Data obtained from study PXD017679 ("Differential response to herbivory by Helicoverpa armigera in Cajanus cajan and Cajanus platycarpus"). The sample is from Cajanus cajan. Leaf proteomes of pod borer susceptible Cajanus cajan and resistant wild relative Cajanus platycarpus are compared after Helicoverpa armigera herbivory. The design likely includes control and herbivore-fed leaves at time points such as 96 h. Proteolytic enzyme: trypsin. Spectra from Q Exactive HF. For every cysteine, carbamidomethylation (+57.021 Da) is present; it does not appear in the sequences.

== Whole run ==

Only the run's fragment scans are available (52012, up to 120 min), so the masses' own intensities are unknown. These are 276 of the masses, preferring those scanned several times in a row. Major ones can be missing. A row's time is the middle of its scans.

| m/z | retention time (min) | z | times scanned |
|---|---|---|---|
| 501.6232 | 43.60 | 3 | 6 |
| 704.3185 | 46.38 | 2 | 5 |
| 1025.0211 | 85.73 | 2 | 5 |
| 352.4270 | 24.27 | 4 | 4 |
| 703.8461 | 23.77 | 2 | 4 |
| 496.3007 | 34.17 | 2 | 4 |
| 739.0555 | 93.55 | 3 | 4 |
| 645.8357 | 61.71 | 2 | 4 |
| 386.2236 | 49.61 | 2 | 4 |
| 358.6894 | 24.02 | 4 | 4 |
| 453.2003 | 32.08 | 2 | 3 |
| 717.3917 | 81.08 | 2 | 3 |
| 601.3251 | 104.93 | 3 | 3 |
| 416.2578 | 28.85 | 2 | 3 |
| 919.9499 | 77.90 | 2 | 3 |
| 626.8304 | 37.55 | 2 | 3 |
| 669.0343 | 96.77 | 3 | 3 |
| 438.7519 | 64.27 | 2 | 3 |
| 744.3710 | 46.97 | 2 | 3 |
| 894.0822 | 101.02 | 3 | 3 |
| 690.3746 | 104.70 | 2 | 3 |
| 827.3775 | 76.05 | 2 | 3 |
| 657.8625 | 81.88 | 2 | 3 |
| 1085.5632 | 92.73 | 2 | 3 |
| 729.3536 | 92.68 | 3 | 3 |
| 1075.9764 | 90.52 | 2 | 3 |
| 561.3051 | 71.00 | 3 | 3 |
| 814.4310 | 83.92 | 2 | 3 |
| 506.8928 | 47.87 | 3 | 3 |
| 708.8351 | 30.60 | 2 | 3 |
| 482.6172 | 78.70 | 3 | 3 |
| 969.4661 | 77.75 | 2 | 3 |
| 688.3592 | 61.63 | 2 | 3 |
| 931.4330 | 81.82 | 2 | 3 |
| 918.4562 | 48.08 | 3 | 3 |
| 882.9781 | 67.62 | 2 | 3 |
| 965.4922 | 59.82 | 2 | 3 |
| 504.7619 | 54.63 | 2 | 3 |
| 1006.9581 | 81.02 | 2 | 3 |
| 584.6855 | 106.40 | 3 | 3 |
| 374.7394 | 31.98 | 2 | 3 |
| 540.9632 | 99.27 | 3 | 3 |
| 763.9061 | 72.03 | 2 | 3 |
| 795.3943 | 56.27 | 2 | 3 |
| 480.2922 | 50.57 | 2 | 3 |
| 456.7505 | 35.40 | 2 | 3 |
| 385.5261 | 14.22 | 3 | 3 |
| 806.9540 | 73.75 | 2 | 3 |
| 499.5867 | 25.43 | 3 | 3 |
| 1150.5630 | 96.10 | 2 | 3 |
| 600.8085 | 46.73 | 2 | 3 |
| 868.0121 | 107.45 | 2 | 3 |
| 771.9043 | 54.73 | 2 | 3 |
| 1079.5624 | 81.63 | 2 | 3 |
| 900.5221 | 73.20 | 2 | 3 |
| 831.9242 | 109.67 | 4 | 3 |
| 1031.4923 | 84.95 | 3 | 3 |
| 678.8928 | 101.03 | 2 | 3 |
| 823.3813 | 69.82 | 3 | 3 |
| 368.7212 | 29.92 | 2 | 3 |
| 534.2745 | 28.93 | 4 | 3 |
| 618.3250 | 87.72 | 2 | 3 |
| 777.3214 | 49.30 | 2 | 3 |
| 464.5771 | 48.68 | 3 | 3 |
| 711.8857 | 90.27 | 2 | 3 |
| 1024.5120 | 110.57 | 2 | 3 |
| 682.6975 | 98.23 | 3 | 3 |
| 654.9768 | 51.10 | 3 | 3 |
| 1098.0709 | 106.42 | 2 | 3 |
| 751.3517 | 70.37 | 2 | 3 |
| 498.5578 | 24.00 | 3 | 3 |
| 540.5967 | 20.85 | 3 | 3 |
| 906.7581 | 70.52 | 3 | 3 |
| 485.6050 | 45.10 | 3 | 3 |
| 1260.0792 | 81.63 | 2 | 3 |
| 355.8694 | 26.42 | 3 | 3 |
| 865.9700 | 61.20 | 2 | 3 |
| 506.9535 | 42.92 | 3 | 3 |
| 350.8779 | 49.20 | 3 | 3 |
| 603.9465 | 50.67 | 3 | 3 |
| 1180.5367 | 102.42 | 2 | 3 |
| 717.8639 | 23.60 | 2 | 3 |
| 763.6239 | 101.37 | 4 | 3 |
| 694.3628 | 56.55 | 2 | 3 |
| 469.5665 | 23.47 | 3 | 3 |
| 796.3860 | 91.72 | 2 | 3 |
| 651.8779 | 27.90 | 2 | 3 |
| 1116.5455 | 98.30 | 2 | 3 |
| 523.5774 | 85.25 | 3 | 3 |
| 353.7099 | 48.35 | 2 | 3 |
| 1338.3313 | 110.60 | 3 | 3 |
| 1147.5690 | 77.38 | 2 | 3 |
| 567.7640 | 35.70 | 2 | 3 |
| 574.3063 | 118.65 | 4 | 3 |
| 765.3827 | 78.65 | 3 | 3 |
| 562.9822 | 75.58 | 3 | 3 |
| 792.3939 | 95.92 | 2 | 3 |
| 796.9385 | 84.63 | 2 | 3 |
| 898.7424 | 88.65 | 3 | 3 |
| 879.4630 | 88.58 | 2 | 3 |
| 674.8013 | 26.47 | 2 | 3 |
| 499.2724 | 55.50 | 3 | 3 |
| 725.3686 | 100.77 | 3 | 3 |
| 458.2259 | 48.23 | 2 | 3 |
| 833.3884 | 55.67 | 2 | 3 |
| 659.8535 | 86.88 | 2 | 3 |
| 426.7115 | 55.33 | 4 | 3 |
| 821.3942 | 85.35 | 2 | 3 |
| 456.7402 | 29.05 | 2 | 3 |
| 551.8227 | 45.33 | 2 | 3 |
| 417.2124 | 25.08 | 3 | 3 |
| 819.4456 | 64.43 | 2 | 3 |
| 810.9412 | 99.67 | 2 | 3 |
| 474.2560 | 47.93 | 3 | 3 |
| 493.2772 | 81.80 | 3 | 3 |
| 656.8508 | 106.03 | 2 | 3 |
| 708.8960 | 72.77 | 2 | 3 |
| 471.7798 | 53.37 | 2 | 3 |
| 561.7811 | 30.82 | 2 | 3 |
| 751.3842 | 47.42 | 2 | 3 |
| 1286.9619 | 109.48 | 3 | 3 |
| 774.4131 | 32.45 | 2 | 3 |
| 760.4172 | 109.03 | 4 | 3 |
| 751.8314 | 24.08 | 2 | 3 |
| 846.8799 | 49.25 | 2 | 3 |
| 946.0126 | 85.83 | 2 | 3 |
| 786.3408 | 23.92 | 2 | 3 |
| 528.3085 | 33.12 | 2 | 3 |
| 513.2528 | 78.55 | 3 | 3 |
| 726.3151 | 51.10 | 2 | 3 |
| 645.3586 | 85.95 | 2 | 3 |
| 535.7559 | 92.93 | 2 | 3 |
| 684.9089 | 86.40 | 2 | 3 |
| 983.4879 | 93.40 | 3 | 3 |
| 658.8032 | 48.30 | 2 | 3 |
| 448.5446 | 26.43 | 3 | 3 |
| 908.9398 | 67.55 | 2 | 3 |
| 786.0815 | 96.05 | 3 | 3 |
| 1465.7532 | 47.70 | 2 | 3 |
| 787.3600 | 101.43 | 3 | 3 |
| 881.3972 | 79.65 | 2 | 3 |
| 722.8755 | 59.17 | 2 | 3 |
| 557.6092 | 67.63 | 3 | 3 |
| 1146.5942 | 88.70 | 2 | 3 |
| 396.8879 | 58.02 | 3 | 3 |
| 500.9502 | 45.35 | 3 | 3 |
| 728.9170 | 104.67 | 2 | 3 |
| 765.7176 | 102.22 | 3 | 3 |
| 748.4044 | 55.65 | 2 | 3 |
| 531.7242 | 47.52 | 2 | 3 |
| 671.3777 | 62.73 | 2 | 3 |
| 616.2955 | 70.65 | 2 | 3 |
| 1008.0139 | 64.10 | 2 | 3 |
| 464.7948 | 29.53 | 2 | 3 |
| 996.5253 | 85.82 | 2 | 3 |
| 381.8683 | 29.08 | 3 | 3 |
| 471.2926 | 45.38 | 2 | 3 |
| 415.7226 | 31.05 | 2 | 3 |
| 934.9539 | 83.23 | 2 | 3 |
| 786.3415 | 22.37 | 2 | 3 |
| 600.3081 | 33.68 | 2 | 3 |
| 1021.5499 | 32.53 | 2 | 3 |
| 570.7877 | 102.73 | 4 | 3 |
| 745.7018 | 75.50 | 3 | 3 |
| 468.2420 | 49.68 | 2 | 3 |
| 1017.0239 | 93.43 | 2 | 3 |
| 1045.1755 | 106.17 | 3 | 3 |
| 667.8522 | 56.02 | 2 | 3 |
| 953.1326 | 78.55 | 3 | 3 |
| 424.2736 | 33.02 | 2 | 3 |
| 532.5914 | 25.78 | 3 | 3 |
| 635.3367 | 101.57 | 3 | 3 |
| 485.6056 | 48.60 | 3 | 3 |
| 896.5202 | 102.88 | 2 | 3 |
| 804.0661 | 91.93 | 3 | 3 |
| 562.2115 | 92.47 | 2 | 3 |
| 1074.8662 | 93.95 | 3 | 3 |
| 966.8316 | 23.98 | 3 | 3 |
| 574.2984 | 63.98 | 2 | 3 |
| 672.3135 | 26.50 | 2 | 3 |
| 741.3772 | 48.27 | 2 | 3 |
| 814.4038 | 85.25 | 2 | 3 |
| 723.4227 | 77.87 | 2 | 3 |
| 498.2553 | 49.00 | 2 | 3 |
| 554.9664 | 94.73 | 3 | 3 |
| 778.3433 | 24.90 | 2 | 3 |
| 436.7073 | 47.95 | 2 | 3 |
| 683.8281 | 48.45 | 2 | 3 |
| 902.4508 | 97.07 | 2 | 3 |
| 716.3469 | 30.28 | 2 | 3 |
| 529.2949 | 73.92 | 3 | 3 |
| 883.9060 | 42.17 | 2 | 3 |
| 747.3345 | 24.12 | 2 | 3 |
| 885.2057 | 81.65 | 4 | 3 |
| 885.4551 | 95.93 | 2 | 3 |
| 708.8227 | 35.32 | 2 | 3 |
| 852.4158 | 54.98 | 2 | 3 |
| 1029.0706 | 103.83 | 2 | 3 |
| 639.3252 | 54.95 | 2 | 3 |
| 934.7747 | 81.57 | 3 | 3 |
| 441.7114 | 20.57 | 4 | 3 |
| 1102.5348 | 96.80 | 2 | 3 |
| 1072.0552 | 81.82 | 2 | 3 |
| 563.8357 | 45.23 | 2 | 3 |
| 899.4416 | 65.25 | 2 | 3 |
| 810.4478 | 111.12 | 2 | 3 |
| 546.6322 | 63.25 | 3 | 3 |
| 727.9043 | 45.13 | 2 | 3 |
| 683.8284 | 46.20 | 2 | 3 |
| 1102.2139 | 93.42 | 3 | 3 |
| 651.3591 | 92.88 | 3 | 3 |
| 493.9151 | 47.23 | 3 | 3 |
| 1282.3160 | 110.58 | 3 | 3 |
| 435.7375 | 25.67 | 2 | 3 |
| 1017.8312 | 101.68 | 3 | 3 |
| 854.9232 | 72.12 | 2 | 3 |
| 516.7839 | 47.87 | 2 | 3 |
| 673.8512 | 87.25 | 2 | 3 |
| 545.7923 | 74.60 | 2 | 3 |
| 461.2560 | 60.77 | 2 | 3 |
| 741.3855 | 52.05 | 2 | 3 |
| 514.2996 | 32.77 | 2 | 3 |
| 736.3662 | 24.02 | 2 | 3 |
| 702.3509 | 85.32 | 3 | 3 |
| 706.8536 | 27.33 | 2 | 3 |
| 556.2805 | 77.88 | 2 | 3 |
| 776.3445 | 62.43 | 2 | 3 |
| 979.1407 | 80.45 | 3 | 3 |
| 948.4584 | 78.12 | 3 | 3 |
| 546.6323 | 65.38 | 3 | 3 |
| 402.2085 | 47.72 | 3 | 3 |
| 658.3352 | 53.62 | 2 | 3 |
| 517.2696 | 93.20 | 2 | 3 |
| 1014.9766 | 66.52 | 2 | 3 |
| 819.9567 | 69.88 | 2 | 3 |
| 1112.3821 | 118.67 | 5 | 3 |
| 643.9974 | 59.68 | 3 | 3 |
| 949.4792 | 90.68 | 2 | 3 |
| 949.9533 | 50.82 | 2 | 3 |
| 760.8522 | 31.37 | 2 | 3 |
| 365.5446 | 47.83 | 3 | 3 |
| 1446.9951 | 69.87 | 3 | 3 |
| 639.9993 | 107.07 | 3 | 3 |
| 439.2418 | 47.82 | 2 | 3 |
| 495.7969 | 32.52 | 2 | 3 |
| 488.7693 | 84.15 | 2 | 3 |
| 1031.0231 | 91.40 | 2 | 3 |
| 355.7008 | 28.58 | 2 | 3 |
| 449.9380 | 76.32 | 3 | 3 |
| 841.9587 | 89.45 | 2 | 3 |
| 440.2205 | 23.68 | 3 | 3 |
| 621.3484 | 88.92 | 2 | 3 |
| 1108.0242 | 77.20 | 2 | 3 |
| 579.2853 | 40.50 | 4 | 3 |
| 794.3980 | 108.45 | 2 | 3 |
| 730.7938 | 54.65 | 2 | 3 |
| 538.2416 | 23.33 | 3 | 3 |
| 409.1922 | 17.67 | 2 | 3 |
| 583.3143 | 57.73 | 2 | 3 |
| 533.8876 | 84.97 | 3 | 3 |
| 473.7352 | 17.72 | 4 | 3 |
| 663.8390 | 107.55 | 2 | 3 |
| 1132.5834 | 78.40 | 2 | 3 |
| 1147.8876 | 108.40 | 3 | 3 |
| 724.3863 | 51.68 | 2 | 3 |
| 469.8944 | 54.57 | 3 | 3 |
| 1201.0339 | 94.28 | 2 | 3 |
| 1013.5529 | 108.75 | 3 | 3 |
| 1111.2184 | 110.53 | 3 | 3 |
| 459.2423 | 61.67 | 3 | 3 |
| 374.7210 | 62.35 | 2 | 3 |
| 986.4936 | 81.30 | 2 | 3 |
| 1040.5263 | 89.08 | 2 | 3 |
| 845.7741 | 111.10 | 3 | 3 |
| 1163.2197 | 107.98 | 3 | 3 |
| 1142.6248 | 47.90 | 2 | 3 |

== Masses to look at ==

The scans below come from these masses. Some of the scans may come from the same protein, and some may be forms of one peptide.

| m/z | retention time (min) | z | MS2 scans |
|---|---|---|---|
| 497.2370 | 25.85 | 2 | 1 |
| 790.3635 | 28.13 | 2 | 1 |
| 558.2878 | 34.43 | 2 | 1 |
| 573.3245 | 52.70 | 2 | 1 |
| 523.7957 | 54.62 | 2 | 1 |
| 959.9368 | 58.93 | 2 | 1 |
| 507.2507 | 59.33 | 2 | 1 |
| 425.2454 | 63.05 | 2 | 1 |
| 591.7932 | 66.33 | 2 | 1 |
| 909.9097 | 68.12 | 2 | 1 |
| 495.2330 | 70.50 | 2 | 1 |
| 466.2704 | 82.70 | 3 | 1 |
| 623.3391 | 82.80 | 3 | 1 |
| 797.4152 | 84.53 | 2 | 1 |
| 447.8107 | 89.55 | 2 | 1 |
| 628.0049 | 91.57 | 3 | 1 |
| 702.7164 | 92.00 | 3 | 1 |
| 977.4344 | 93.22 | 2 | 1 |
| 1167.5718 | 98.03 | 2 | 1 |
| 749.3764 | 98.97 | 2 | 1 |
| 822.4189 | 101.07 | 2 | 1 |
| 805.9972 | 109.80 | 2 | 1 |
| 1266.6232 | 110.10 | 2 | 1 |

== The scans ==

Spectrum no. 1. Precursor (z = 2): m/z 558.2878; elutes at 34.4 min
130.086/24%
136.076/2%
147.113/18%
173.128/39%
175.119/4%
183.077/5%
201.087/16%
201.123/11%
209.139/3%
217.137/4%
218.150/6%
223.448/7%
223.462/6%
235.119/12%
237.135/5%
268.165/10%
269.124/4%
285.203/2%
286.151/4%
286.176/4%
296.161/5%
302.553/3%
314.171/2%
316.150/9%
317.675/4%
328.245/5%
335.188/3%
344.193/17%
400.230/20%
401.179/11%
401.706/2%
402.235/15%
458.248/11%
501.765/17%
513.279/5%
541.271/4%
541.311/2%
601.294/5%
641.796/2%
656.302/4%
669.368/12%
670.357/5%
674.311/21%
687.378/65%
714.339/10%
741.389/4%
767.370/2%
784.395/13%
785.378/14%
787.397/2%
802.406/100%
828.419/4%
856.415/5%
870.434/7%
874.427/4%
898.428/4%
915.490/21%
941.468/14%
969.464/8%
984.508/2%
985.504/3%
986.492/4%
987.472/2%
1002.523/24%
Peak annotations: [(147.113, "y1"), (218.150, "y2"), (402.235, "y4"), (687.378, "y6"), (344.193, "y6++"), (802.406, "y7"), (401.706, "y7++"), (915.490, "y8"), (458.248, "y8++"), (1002.523, "y9"), (501.765, "y9++"), (201.087, "b2"), (314.171, "b3"), (714.339, "b6"), (898.428, "b8"), (969.464, "b9"), (130.086, "y1-NH3"), (201.123, "y2-NH3"), (541.311, "y5-NH3"), (669.368, "y6-H2O"), (670.357, "y6-NH3"), (335.188, "y6-H2O++"), (784.395, "y7-H2O"), (785.378, "y7-NH3"), (984.508, "y9-H2O"), (985.504, "y9-NH3"), (183.077, "b2-H2O"), (296.161, "b3-H2O"), (286.176, "a3"), (870.434, "a8"), (941.468, "a9"), (286.151, "int(ER)"), (316.150, "int(SLD)"), (401.179, "int(DER)")]
Suggested sequence: [+42.0106]-ASLDERPSAK
Posterior probability: 0.99
Not ruled out: none

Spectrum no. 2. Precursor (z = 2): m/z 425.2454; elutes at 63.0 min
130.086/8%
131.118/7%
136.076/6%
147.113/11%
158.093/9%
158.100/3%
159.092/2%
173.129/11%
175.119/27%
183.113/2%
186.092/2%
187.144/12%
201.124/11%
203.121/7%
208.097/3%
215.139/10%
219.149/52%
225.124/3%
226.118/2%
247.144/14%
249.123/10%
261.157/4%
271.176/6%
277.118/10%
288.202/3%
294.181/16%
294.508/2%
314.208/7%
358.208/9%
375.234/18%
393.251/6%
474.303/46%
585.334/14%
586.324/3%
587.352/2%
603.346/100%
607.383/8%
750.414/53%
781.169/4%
Peak annotations: [(175.119, "y1"), (288.202, "y2"), (375.234, "y3"), (474.303, "y4"), (603.346, "y5"), (750.414, "y6"), (247.144, "b2"), (158.093, "y1-NH3"), (271.176, "y2-NH3"), (358.208, "y3-NH3"), (585.334, "y5-H2O"), (586.324, "y5-NH3"), (219.149, "a2"), (173.129, "int(SL-CO)"), (183.113, "int(SL-H2O)"), (201.124, "int(SL)"), (249.123, "int(FE-CO)"), (277.118, "int(FE)")]
Suggested sequence: VFEVSLR
Posterior probability: 0.99
Not ruled out: none

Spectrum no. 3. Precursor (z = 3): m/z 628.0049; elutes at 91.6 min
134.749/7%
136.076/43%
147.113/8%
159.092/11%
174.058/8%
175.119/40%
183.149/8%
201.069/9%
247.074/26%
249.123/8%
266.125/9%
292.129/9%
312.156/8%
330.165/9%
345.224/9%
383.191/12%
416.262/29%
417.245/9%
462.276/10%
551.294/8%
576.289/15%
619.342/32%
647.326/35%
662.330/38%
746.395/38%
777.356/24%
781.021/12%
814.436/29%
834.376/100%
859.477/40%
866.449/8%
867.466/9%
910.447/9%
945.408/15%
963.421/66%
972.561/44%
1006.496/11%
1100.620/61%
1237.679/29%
Peak annotations: [(175.119, "y1"), (576.289, "y4"), (647.326, "y5"), (746.395, "y6"), (859.477, "y7"), (972.561, "y8"), (1100.620, "y9"), (1237.679, "y10"), (619.342, "y10++"), (247.074, "b2"), (910.447, "b8"), (867.466, "y15-NH3++"), (1006.496, "b9-NH3"), (266.125, "int(HQ)"), (312.156, "int(DLT-H2O)"), (330.165, "int(DLT)"), (136.076, "immonium Y")]
Suggested sequence: MDLTAIHQILVATHYR
Posterior probability: 0.99
Not ruled out: none

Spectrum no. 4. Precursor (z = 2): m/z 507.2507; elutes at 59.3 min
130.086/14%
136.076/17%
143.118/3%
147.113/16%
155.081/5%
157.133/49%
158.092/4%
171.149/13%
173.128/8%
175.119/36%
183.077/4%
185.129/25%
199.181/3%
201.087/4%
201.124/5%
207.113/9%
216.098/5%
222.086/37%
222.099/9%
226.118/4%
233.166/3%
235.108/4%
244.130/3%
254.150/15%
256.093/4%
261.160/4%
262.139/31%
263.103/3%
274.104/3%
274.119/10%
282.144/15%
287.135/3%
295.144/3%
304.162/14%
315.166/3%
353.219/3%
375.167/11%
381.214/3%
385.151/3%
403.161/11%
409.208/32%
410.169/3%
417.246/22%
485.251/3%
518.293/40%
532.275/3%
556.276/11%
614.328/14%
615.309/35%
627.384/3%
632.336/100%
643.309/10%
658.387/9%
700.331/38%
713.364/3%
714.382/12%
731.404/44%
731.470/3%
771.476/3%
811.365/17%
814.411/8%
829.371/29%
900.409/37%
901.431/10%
Peak annotations: [(147.113, "y1"), (262.139, "y2"), (409.208, "y3"), (556.276, "y4"), (643.309, "y5"), (700.331, "y6"), (829.371, "y7"), (900.409, "y8"), (185.129, "b2"), (130.086, "y1-NH3"), (244.130, "y2-H2O"), (811.365, "y7-H2O"), (157.133, "a2"), (256.093, "int(EGS-H2O)"), (274.104, "int(EGS)"), (410.169, "int(FFD)")]
Suggested sequence: LAEGSFFDK
Posterior probability: 0.99
Not ruled out: none

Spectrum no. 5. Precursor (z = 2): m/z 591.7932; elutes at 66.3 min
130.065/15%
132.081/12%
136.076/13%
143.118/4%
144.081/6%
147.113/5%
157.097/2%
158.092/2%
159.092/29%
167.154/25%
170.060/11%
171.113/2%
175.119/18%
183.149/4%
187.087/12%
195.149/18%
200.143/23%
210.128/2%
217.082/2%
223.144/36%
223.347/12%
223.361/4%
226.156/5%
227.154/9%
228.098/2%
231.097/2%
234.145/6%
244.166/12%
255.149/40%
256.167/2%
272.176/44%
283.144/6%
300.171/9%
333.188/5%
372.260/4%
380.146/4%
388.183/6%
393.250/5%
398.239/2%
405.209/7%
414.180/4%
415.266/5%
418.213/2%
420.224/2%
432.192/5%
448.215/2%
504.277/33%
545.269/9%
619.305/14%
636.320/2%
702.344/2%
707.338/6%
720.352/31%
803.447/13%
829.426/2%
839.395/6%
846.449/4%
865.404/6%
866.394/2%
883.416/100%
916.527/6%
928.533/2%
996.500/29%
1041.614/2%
Peak annotations: no ion series assigned
Suggested sequence: no confident match

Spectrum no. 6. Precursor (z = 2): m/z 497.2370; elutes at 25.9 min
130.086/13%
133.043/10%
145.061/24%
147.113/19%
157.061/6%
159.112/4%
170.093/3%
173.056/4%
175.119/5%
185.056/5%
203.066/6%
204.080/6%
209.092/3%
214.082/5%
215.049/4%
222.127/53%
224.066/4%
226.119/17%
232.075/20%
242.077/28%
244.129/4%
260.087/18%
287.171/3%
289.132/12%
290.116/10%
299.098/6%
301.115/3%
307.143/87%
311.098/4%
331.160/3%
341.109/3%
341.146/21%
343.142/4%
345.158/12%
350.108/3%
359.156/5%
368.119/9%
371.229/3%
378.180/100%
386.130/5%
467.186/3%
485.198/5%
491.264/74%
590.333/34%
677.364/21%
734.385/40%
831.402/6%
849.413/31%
Peak annotations: [(147.113, "y1"), (307.143, "y2"), (378.180, "y3"), (491.264, "y4"), (590.333, "y5"), (677.364, "y6"), (734.385, "y7"), (849.413, "y8"), (145.061, "b2"), (260.087, "b3"), (130.086, "y1-NH3"), (289.132, "y2-H2O"), (290.116, "y2-NH3"), (831.402, "y8-H2O"), (242.077, "b3-H2O"), (299.098, "b4-H2O"), (386.130, "b5-H2O"), (485.198, "b6-H2O"), (173.056, "int(DG)"), (185.056, "int(SD-H2O)"), (203.066, "int(SD)"), (204.080, "int(AC-CO)"), (226.119, "int(GSV-H2O)"), (232.075, "int(AC)"), (244.129, "int(GSV)"), (345.158, "int(IAC)"), (359.156, "int(DGSV)"), (371.229, "int(SVIA)"), (133.043, "immonium C(cam)")]
Suggested sequence: GSDGSVIACK
Posterior probability: 0.99
Not ruled out: none

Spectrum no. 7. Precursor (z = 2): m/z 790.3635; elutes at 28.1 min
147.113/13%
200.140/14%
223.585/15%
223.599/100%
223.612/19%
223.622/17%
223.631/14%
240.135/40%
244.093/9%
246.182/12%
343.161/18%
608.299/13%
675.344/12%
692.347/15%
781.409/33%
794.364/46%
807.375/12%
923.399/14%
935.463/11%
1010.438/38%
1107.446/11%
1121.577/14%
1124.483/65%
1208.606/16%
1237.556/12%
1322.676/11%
Peak annotations: [(608.299, "y6"), (794.364, "y8"), (923.399, "y9"), (1010.438, "y10"), (1124.483, "y11"), (1237.556, "y12"), (343.161, "b3"), (1107.446, "y11-NH3")]
Suggested sequence: VENLNSEGESSTSAR
Posterior probability: 0.90
Not ruled out: none

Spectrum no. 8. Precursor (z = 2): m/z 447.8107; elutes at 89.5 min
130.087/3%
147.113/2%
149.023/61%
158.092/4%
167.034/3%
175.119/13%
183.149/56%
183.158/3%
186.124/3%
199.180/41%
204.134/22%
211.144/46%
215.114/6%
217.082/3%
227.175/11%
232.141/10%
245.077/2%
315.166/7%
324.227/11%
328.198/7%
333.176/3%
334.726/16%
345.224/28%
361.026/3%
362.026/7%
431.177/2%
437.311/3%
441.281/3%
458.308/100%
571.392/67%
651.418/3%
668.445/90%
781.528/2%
Peak annotations: [(175.119, "y1"), (232.141, "y2"), (345.224, "y3"), (458.308, "y4"), (571.392, "y5"), (668.445, "y6"), (334.726, "y6++"), (781.528, "y7"), (227.175, "b2"), (324.227, "b3"), (437.311, "b4"), (158.092, "y1-NH3"), (215.114, "y2-NH3"), (328.198, "y3-NH3"), (441.281, "y4-NH3"), (651.418, "y6-NH3"), (199.180, "a2"), (183.149, "int(LP-CO)"), (211.144, "int(LP)")]
Suggested sequence: LLPLILGR
Posterior probability: 0.99
Not ruled out: none

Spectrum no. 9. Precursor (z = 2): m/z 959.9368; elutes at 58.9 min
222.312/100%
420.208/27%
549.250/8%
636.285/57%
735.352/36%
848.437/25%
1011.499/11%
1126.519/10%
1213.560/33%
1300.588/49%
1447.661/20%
Peak annotations: [(420.208, "y4"), (549.250, "y5"), (636.285, "y6"), (735.352, "y7"), (848.437, "y8"), (1011.499, "y9"), (1126.519, "y10"), (1213.560, "y11"), (1300.588, "y12"), (1447.661, "y13")]
Suggested sequence: AATNNFSSDYIVSESGEK
Posterior probability: 0.99
Not ruled out: none

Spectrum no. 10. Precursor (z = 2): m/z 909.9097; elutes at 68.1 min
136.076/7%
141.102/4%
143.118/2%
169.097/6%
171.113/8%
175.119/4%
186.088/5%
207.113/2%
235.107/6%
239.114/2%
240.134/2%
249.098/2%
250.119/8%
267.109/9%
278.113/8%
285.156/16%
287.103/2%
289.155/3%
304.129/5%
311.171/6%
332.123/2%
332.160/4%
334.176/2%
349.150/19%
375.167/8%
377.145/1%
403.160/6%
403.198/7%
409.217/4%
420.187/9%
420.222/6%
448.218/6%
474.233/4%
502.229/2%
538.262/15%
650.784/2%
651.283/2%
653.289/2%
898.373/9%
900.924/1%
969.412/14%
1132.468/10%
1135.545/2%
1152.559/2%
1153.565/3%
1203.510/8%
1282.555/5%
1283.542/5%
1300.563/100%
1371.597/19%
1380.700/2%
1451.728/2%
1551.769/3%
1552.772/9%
Peak annotations: [(175.119, "y1"), (409.217, "y3"), (538.262, "y4"), (653.289, "y5"), (898.373, "y7"), (969.412, "y8"), (1132.468, "y9"), (1203.510, "y10"), (1300.563, "y11"), (650.784, "y11++"), (1371.597, "y12"), (171.113, "b2"), (285.156, "b3"), (448.218, "b4"), (1282.555, "y11-H2O"), (1283.542, "y11-NH3"), (502.229, "b5-NH3"), (143.118, "a2"), (420.222, "a4"), (141.102, "int(AP-CO)"), (169.097, "int(AP)"), (186.088, "int(AN)"), (207.113, "int(YA-CO)"), (235.107, "int(YA)"), (240.134, "int(APA)"), (250.119, "int(NY-CO)"), (278.113, "int(NY)"), (332.160, "int(YAP)"), (349.150, "int(ANY)"), (403.198, "int(YAPA)"), (420.187, "int(ANYA)"), (136.076, "immonium Y"), (651.283, "y11++ M+1")]
Suggested sequence: VANYAPAYAMNDEFSR
Posterior probability: 0.99
Not ruled out: none

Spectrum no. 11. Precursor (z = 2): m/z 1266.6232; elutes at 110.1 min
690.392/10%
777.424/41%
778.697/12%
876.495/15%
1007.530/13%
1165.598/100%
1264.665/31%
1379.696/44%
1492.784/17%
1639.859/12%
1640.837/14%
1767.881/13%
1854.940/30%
Peak annotations: [(690.392, "y6"), (777.424, "y7"), (876.495, "y8"), (1007.530, "y9"), (1165.598, "y11"), (1264.665, "y12"), (1379.696, "y13"), (1492.784, "y14"), (1639.859, "y15"), (1854.940, "y17")]
Suggested sequence: TAIDNYSQFIDVGTMVSPTVFAR
Posterior probability: 0.99
Not ruled out: none

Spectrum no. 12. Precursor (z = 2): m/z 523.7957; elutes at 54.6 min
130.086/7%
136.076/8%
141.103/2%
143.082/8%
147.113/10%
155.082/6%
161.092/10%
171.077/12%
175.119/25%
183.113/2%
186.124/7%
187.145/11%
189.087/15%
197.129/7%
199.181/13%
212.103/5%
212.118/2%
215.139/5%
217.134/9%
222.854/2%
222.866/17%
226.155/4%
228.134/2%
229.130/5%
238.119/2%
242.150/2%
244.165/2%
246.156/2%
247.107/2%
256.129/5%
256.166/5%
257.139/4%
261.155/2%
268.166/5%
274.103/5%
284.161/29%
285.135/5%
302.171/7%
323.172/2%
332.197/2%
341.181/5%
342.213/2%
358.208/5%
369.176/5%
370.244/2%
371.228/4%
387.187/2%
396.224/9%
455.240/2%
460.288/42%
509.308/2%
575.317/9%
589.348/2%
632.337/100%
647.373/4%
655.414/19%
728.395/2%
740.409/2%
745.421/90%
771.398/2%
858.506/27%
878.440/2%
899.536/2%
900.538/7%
Peak annotations: [(175.119, "y1"), (246.156, "y2"), (460.288, "y4"), (575.317, "y5"), (632.337, "y6"), (745.421, "y7"), (858.506, "y8"), (189.087, "b2"), (302.171, "b3"), (229.130, "y2-NH3"), (342.213, "y3-NH3"), (728.395, "y7-NH3"), (171.077, "b2-H2O"), (284.161, "b3-H2O"), (161.092, "a2"), (187.145, "int(TI-CO)"), (197.129, "int(TI-H2O)"), (215.139, "int(TI)"), (274.103, "int(GDT)"), (387.187, "int(IGDT)")]
Suggested sequence: STIIGDTIAR
Posterior probability: 0.99
Not ruled out: none

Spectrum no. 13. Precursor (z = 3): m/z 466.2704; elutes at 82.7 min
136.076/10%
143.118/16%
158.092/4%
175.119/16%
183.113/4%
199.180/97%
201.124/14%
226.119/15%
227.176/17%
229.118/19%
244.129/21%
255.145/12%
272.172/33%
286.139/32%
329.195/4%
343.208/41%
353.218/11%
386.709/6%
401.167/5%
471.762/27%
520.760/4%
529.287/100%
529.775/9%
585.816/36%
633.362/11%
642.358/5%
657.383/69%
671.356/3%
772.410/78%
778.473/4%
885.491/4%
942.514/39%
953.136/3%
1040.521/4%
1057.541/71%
Peak annotations: [(175.119, "y1"), (272.172, "y2"), (343.208, "y3"), (529.287, "y4"), (657.383, "y5"), (329.195, "y5++"), (772.410, "y6"), (386.709, "y6++"), (885.491, "y7"), (942.514, "y8"), (471.762, "y8++"), (1057.541, "y9"), (585.816, "y10++"), (642.358, "y11++"), (227.176, "b2"), (158.092, "y1-NH3"), (255.145, "y2-NH3"), (1040.521, "y9-NH3"), (520.760, "y9-NH3++"), (199.180, "a2"), (201.124, "int(ID-CO)"), (229.118, "int(ID)"), (244.129, "int(DK)"), (286.139, "int(IDG)"), (401.167, "int(DGID)")]
Suggested sequence: LLIDGIDKWAPR
Posterior probability: 0.99
Not ruled out: none

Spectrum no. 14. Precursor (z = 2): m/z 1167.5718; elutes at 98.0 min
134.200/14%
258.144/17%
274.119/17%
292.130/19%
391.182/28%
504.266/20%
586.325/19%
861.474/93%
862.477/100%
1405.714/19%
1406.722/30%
Peak annotations: [(391.182, "y3"), (504.266, "y4"), (861.474, "y7"), (1405.714, "y13"), (292.130, "b3"), (258.144, "y2-H2O"), (274.119, "b3-H2O"), (586.325, "int(PFLID)"), (862.477, "y7 M+1"), (1406.722, "y13 M+1")]
Suggested sequence: GFSLSSYNAGASTVEPFLIDEK isolated at M+2
Posterior probability: 0.60
Not ruled out: none

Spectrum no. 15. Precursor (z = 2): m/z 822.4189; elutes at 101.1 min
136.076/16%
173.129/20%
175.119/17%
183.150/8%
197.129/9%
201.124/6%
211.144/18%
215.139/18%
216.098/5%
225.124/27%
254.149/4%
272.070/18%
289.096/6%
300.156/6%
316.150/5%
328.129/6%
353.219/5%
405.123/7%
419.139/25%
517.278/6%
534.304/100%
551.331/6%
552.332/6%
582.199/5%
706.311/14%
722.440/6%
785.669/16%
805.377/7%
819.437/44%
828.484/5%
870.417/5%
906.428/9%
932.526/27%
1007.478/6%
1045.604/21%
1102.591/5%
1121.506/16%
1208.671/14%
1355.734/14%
Peak annotations: [(175.119, "y1"), (534.304, "y4"), (819.437, "y7"), (932.526, "y8"), (1045.604, "y9"), (1208.671, "y10"), (1355.734, "y11"), (289.096, "b2"), (517.278, "y4-NH3"), (272.070, "b2-NH3"), (419.139, "b3-NH3"), (582.199, "b4-NH3"), (197.129, "int(PV)"), (136.076, "immonium Y")]
Suggested sequence: QCFYILGIDPVYR
Posterior probability: 0.99
Not ruled out: none

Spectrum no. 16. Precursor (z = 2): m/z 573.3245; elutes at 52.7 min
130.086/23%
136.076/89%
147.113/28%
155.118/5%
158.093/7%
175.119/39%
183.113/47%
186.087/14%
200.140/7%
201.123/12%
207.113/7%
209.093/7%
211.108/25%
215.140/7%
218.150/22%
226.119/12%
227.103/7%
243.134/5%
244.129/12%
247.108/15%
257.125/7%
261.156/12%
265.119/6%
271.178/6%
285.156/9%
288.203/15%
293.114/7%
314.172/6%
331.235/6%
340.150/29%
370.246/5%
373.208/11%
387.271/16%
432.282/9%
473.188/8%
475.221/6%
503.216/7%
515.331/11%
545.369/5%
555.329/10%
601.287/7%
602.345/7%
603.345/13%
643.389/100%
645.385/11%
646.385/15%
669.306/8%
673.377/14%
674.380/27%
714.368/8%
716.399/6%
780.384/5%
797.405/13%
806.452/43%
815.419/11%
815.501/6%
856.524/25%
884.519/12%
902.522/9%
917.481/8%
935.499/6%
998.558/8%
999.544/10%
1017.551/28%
Peak annotations: [(147.113, "y1"), (218.150, "y2"), (331.235, "y3"), (674.380, "y6"), (215.140, "b2"), (815.419, "b7"), (999.544, "b9"), (130.086, "y1-NH3"), (200.140, "y2-H2O"), (201.123, "y2-NH3"), (285.156, "b5-H2O++"), (797.405, "b7-H2O")]
Suggested sequence: TLEKDIDLAK
Posterior probability: 0.70
Not ruled out: none

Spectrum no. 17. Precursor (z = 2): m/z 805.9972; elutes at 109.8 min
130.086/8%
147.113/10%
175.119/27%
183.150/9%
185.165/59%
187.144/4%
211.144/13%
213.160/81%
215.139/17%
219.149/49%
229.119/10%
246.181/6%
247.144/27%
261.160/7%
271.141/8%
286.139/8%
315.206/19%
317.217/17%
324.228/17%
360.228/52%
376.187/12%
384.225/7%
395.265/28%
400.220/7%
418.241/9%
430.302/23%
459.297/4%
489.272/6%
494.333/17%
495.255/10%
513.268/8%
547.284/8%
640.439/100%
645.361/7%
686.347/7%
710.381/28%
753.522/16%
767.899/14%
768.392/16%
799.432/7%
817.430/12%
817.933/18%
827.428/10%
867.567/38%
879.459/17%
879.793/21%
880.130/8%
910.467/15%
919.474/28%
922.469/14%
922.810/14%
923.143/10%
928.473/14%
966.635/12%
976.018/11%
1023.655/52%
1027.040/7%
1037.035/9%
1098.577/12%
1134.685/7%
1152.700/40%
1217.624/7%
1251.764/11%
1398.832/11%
Peak annotations: [(147.113, "y1"), (246.181, "y2"), (317.217, "y3"), (430.302, "y4"), (640.439, "y6"), (753.522, "y7"), (867.567, "y8"), (966.635, "y9"), (1023.655, "y10"), (1152.700, "y11"), (1251.764, "y12"), (1398.832, "y13"), (213.160, "b2"), (360.228, "b3"), (459.297, "b4"), (645.361, "b6"), (130.086, "y1-NH3"), (1134.685, "y11-H2O"), (185.165, "a2"), (183.150, "int(IP-CO)"), (211.144, "int(IP)"), (219.149, "int(FV-CO)"), (229.119, "int(VE)"), (247.144, "int(FV)"), (261.160, "int(IF)"), (271.141, "int(GVN)"), (286.139, "int(VEG)"), (324.228, "int(IPI)"), (376.187, "int(FVE)"), (384.225, "int(GVNI)"), (395.265, "int(PIIA)"), (489.272, "int(IFVE)"), (494.333, "int(PIIAV)")]
Suggested sequence: VIFVEGVNIPIIAVK
Posterior probability: 0.99
Not ruled out: none

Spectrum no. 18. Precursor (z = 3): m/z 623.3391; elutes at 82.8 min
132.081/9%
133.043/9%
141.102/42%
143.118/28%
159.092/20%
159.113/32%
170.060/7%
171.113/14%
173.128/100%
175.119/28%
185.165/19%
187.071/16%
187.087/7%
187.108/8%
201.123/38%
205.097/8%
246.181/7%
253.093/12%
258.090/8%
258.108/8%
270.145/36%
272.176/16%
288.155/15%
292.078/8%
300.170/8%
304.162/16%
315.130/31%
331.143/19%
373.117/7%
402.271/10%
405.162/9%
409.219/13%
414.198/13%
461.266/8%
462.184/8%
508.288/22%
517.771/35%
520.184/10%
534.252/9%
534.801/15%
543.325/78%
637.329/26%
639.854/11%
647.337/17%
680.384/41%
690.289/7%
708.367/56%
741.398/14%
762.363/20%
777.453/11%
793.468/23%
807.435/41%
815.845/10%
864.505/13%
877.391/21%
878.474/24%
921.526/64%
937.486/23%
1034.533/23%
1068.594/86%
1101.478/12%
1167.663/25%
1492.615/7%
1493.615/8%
Peak annotations: [(175.119, "y1"), (543.325, "y5"), (680.384, "y6"), (793.468, "y7"), (864.505, "y8"), (921.526, "y9"), (461.266, "y9++"), (1068.594, "y10"), (534.801, "y10++"), (1167.663, "y11"), (741.398, "y14++"), (201.123, "b2"), (288.155, "b3"), (639.854, "y12-NH3++"), (270.145, "b3-H2O"), (173.128, "a2"), (143.118, "int(AV-CO)"), (159.113, "int(SV-CO)"), (171.113, "int(AV)"), (187.071, "int(GE)"), (187.108, "int(SV)"), (205.097, "int(FG)"), (258.108, "int(EQ)"), (315.130, "int(GEQ)"), (414.198, "int(VGEQ)")]
Suggested sequence: SLSVGEQVFGALHPTAVR
Posterior probability: 0.99
Not ruled out: none
Probably co-isolated: IWFGIATAHDFESHDDITEER (4+, m/z 623.04): b2 300.170, y2 304.162, y4 534.252, y5 647.337, y6 762.363, y7 877.391, y9 1101.478, y12 1492.615

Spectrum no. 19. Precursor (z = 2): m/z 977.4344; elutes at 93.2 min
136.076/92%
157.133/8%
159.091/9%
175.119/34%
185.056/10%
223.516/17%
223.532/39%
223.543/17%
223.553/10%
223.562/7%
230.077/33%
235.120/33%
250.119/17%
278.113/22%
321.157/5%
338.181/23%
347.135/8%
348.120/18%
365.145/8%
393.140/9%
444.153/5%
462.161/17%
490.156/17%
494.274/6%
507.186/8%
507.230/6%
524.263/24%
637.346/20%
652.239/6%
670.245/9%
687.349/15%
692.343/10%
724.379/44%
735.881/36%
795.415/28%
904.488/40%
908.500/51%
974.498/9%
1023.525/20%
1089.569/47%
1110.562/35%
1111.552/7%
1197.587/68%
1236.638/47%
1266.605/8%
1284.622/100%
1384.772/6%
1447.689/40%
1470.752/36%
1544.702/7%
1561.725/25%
Peak annotations: [(175.119, "y1"), (338.181, "y2"), (524.263, "y3"), (637.346, "y4"), (724.379, "y5"), (795.415, "y6"), (908.500, "y7"), (1023.525, "y8"), (1110.562, "y9"), (1197.587, "y10"), (1284.622, "y11"), (1447.689, "y12"), (1561.725, "y13"), (230.077, "b3"), (393.140, "b4"), (507.186, "b5"), (670.245, "b6"), (321.157, "y2-NH3"), (507.230, "y3-NH3"), (1266.605, "y11-H2O"), (1544.702, "y13-NH3"), (490.156, "b5-NH3"), (652.239, "b6-H2O"), (365.145, "a4"), (250.119, "int(YN-CO)"), (278.113, "int(YN)"), (136.076, "immonium Y"), (159.091, "immonium W")]
Suggested sequence: DGGYNYSSSDLASLWYR
Posterior probability: 0.99
Not ruled out: none

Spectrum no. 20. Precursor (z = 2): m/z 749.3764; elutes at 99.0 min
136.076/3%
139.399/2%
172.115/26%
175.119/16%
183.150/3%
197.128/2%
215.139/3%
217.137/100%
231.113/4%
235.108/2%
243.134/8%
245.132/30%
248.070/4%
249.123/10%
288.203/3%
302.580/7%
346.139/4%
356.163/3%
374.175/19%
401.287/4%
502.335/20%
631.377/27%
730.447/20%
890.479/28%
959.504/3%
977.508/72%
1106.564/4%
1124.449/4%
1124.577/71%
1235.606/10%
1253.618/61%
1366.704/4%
Peak annotations: [(175.119, "y1"), (288.203, "y2"), (401.287, "y3"), (502.335, "y4"), (631.377, "y5"), (730.447, "y6"), (890.479, "y7"), (977.508, "y8"), (1124.577, "y9"), (1253.618, "y10"), (1366.704, "y11"), (245.132, "b2"), (374.175, "b3"), (959.504, "y8-H2O"), (1106.564, "y9-H2O"), (1235.606, "y10-H2O"), (356.163, "b3-H2O"), (217.137, "a2"), (197.128, "int(TL-H2O)"), (215.139, "int(TL)"), (235.108, "int(FS)"), (243.134, "int(LE)"), (248.070, "int(SC)")]
Suggested sequence: MLEFSCVETLIR
Posterior probability: 0.99
Not ruled out: none

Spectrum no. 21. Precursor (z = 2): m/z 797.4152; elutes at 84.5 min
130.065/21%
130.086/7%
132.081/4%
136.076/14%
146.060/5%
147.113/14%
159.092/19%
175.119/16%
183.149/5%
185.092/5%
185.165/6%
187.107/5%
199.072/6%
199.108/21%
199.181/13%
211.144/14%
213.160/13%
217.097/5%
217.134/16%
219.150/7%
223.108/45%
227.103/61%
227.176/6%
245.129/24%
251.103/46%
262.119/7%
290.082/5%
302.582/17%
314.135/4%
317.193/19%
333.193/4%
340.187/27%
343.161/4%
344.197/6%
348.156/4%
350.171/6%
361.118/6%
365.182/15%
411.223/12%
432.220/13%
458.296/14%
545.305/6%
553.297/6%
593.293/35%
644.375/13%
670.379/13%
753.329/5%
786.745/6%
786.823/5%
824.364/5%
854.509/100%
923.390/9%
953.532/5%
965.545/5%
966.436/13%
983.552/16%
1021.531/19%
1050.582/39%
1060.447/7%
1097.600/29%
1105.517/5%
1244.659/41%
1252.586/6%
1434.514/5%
Peak annotations: [(175.119, "y1"), (317.193, "y3"), (432.220, "y4"), (545.305, "y5"), (644.375, "y6"), (854.509, "y8"), (983.552, "y9"), (1097.600, "y10"), (1244.659, "y11"), (251.103, "b2"), (350.171, "b3"), (965.545, "y9-H2O"), (223.108, "a2"), (340.187, "int(EPI)"), (136.076, "immonium Y")]
Suggested sequence: SYVFNEPIVIDAAR
Posterior probability: 0.95
Not ruled out: SYVFNEPLVIDAAR, 0.05
Mass alone cannot separate the I and L versions.

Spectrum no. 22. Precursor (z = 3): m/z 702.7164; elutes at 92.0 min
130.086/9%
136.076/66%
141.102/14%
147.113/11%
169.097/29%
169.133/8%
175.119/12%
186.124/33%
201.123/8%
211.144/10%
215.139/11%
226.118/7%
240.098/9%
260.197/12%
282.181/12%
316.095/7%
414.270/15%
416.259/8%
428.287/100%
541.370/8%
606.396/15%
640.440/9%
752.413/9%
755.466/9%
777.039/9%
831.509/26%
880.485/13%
Peak annotations: [(147.113, "y1"), (260.197, "y2"), (428.287, "y4"), (541.370, "y5"), (640.440, "y6"), (755.466, "y7"), (169.097, "b2"), (606.396, "b6"), (831.509, "b8"), (416.259, "b8++"), (130.086, "y1-NH3"), (141.102, "a2"), (211.144, "int(PL)"), (226.118, "int(PQ)"), (282.181, "int(IPA)")]
Suggested sequence: APVKPLPQMMEEDVIPALK
Posterior probability: 0.99
Not ruled out: none

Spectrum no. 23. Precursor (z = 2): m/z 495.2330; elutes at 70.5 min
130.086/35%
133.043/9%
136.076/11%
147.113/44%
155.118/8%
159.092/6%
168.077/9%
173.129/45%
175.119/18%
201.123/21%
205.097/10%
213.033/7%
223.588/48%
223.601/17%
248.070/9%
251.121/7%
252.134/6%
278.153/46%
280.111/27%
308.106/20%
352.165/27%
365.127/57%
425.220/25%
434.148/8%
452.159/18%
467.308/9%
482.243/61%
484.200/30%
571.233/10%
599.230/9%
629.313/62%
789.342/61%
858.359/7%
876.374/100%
Peak annotations: [(147.113, "y1"), (278.153, "y2"), (425.220, "y3"), (482.243, "y4"), (629.313, "y5"), (789.342, "y6"), (876.374, "y7"), (201.123, "b2"), (130.086, "y1-NH3"), (858.359, "y7-H2O"), (173.129, "a2"), (205.097, "int(FG)"), (248.070, "int(SC)"), (280.111, "int(CF-CO)"), (308.106, "int(CF)"), (352.165, "int(FGF)"), (365.127, "int(CFG)"), (452.159, "int(SCFG)"), (133.043, "immonium C(cam)")]
Suggested sequence: LSCFGFMK
Posterior probability: 0.99
Not ruled out: none

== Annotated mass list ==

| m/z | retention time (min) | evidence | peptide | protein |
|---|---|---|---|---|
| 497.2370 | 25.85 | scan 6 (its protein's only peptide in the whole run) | GSDGSVIACK | Thaumatin-like protein 1 (A0A151S2Y0) (rests on one peptide) |
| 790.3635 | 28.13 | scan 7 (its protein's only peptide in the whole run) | VENLNSEGESSTSAR | Spatacsin (A0A151TKH7) (rests on one peptide) |
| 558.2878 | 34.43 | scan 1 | [+42.0106]-ASLDERPSAK | Ubiquitin carboxyl-terminal hydrolase (A0A151SKZ9) |
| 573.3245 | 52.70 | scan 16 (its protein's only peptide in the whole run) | TLEKDIDLAK (uncertain) | Uncharacterized protein (A0A151RA41), if the peptide is right (rests on one peptide) |
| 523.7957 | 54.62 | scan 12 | STIIGDTIAR | arginine--tRNA ligase (A0A151T2W0) |
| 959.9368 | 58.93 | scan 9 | AATNNFSSDYIVSESGEK | non-specific serine/threonine protein kinase (A0A151RZY1) |
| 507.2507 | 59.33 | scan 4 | LAEGSFFDK | Ubiquitin carboxyl-terminal hydrolase (A0A151SKZ9) |
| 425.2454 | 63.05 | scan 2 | VFEVSLR | arginine--tRNA ligase (A0A151T2W0) |
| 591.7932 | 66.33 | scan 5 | not assigned | - |
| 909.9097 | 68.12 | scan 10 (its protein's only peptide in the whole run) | VANYAPAYAMNDEFSR | Vesicle-associated membrane protein 714 family (A0A151TNT1) (rests on one peptide) |
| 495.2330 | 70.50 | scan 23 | LSCFGFMK | non-specific serine/threonine protein kinase (A0A151RZY1) |
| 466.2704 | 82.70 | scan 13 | LLIDGIDKWAPR | arginine--tRNA ligase (A0A151T2W0) |
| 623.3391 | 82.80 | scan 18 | SLSVGEQVFGALHPTAVR | Enoyl reductase (ER) domain-containing protein (A0A151R843) |
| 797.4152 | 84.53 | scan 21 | SYVFNEPIVIDAAR | AP-4 complex subunit mu-1 (A0A151TC62) |
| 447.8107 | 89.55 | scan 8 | LLPLILGR | Enoyl reductase (ER) domain-containing protein (A0A151R843) |
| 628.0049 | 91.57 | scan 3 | MDLTAIHQILVATHYR | non-specific serine/threonine protein kinase (A0A151RZY1) |
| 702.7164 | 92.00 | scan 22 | APVKPLPQMMEEDVIPALK | Uncharacterized protein (A0A151SSE0) |
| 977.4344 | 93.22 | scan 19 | DGGYNYSSSDLASLWYR | arginine--tRNA ligase (A0A151T2W0) |
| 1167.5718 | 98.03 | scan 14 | GFSLSSYNAGASTVEPFLIDEK isolated at M+2 (uncertain) | Uncharacterized protein (A0A151SSE0), if the peptide is right |
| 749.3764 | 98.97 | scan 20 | MLEFSCVETLIR | arginine--tRNA ligase (A0A151T2W0) |
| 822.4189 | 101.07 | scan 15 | QCFYILGIDPVYR | arginine--tRNA ligase (A0A151T2W0) |
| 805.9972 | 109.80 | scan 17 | VIFVEGVNIPIIAVK | arginine--tRNA ligase (A0A151T2W0) |
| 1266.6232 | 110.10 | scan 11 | TAIDNYSQFIDVGTMVSPTVFAR | non-specific serine/threonine protein kinase (A0A151RZY1) |

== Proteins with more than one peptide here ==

- Scans 1 and 4: 2 peptides of Ubiquitin carboxyl-terminal hydrolase (KK1_001702, A0A151SKZ9). These scans cover residues 2-11 and 117-125 of its 209 residues.
- Scans 2, 12, 13, 15, 17, 19 and 20: 7 peptides of arginine--tRNA ligase (KK1_015874, A0A151T2W0). These scans cover residues 15-21, 145-156, 182-203, 333-347, 349-365 and 610-622 of its 623 residues.
- Scans 3, 9, 11 and 23: 4 peptides of non-specific serine/threonine protein kinase (KK1_030183, A0A151RZY1). These scans cover residues 69-86, 216-223, 370-385 and 423-445 of its 514 residues.
- Scans 8 and 18: 2 peptides of Enoyl reductase (ER) domain-containing protein (KK1_039938, A0A151R843). These scans cover residues 84-91 and 106-123 of its 361 residues.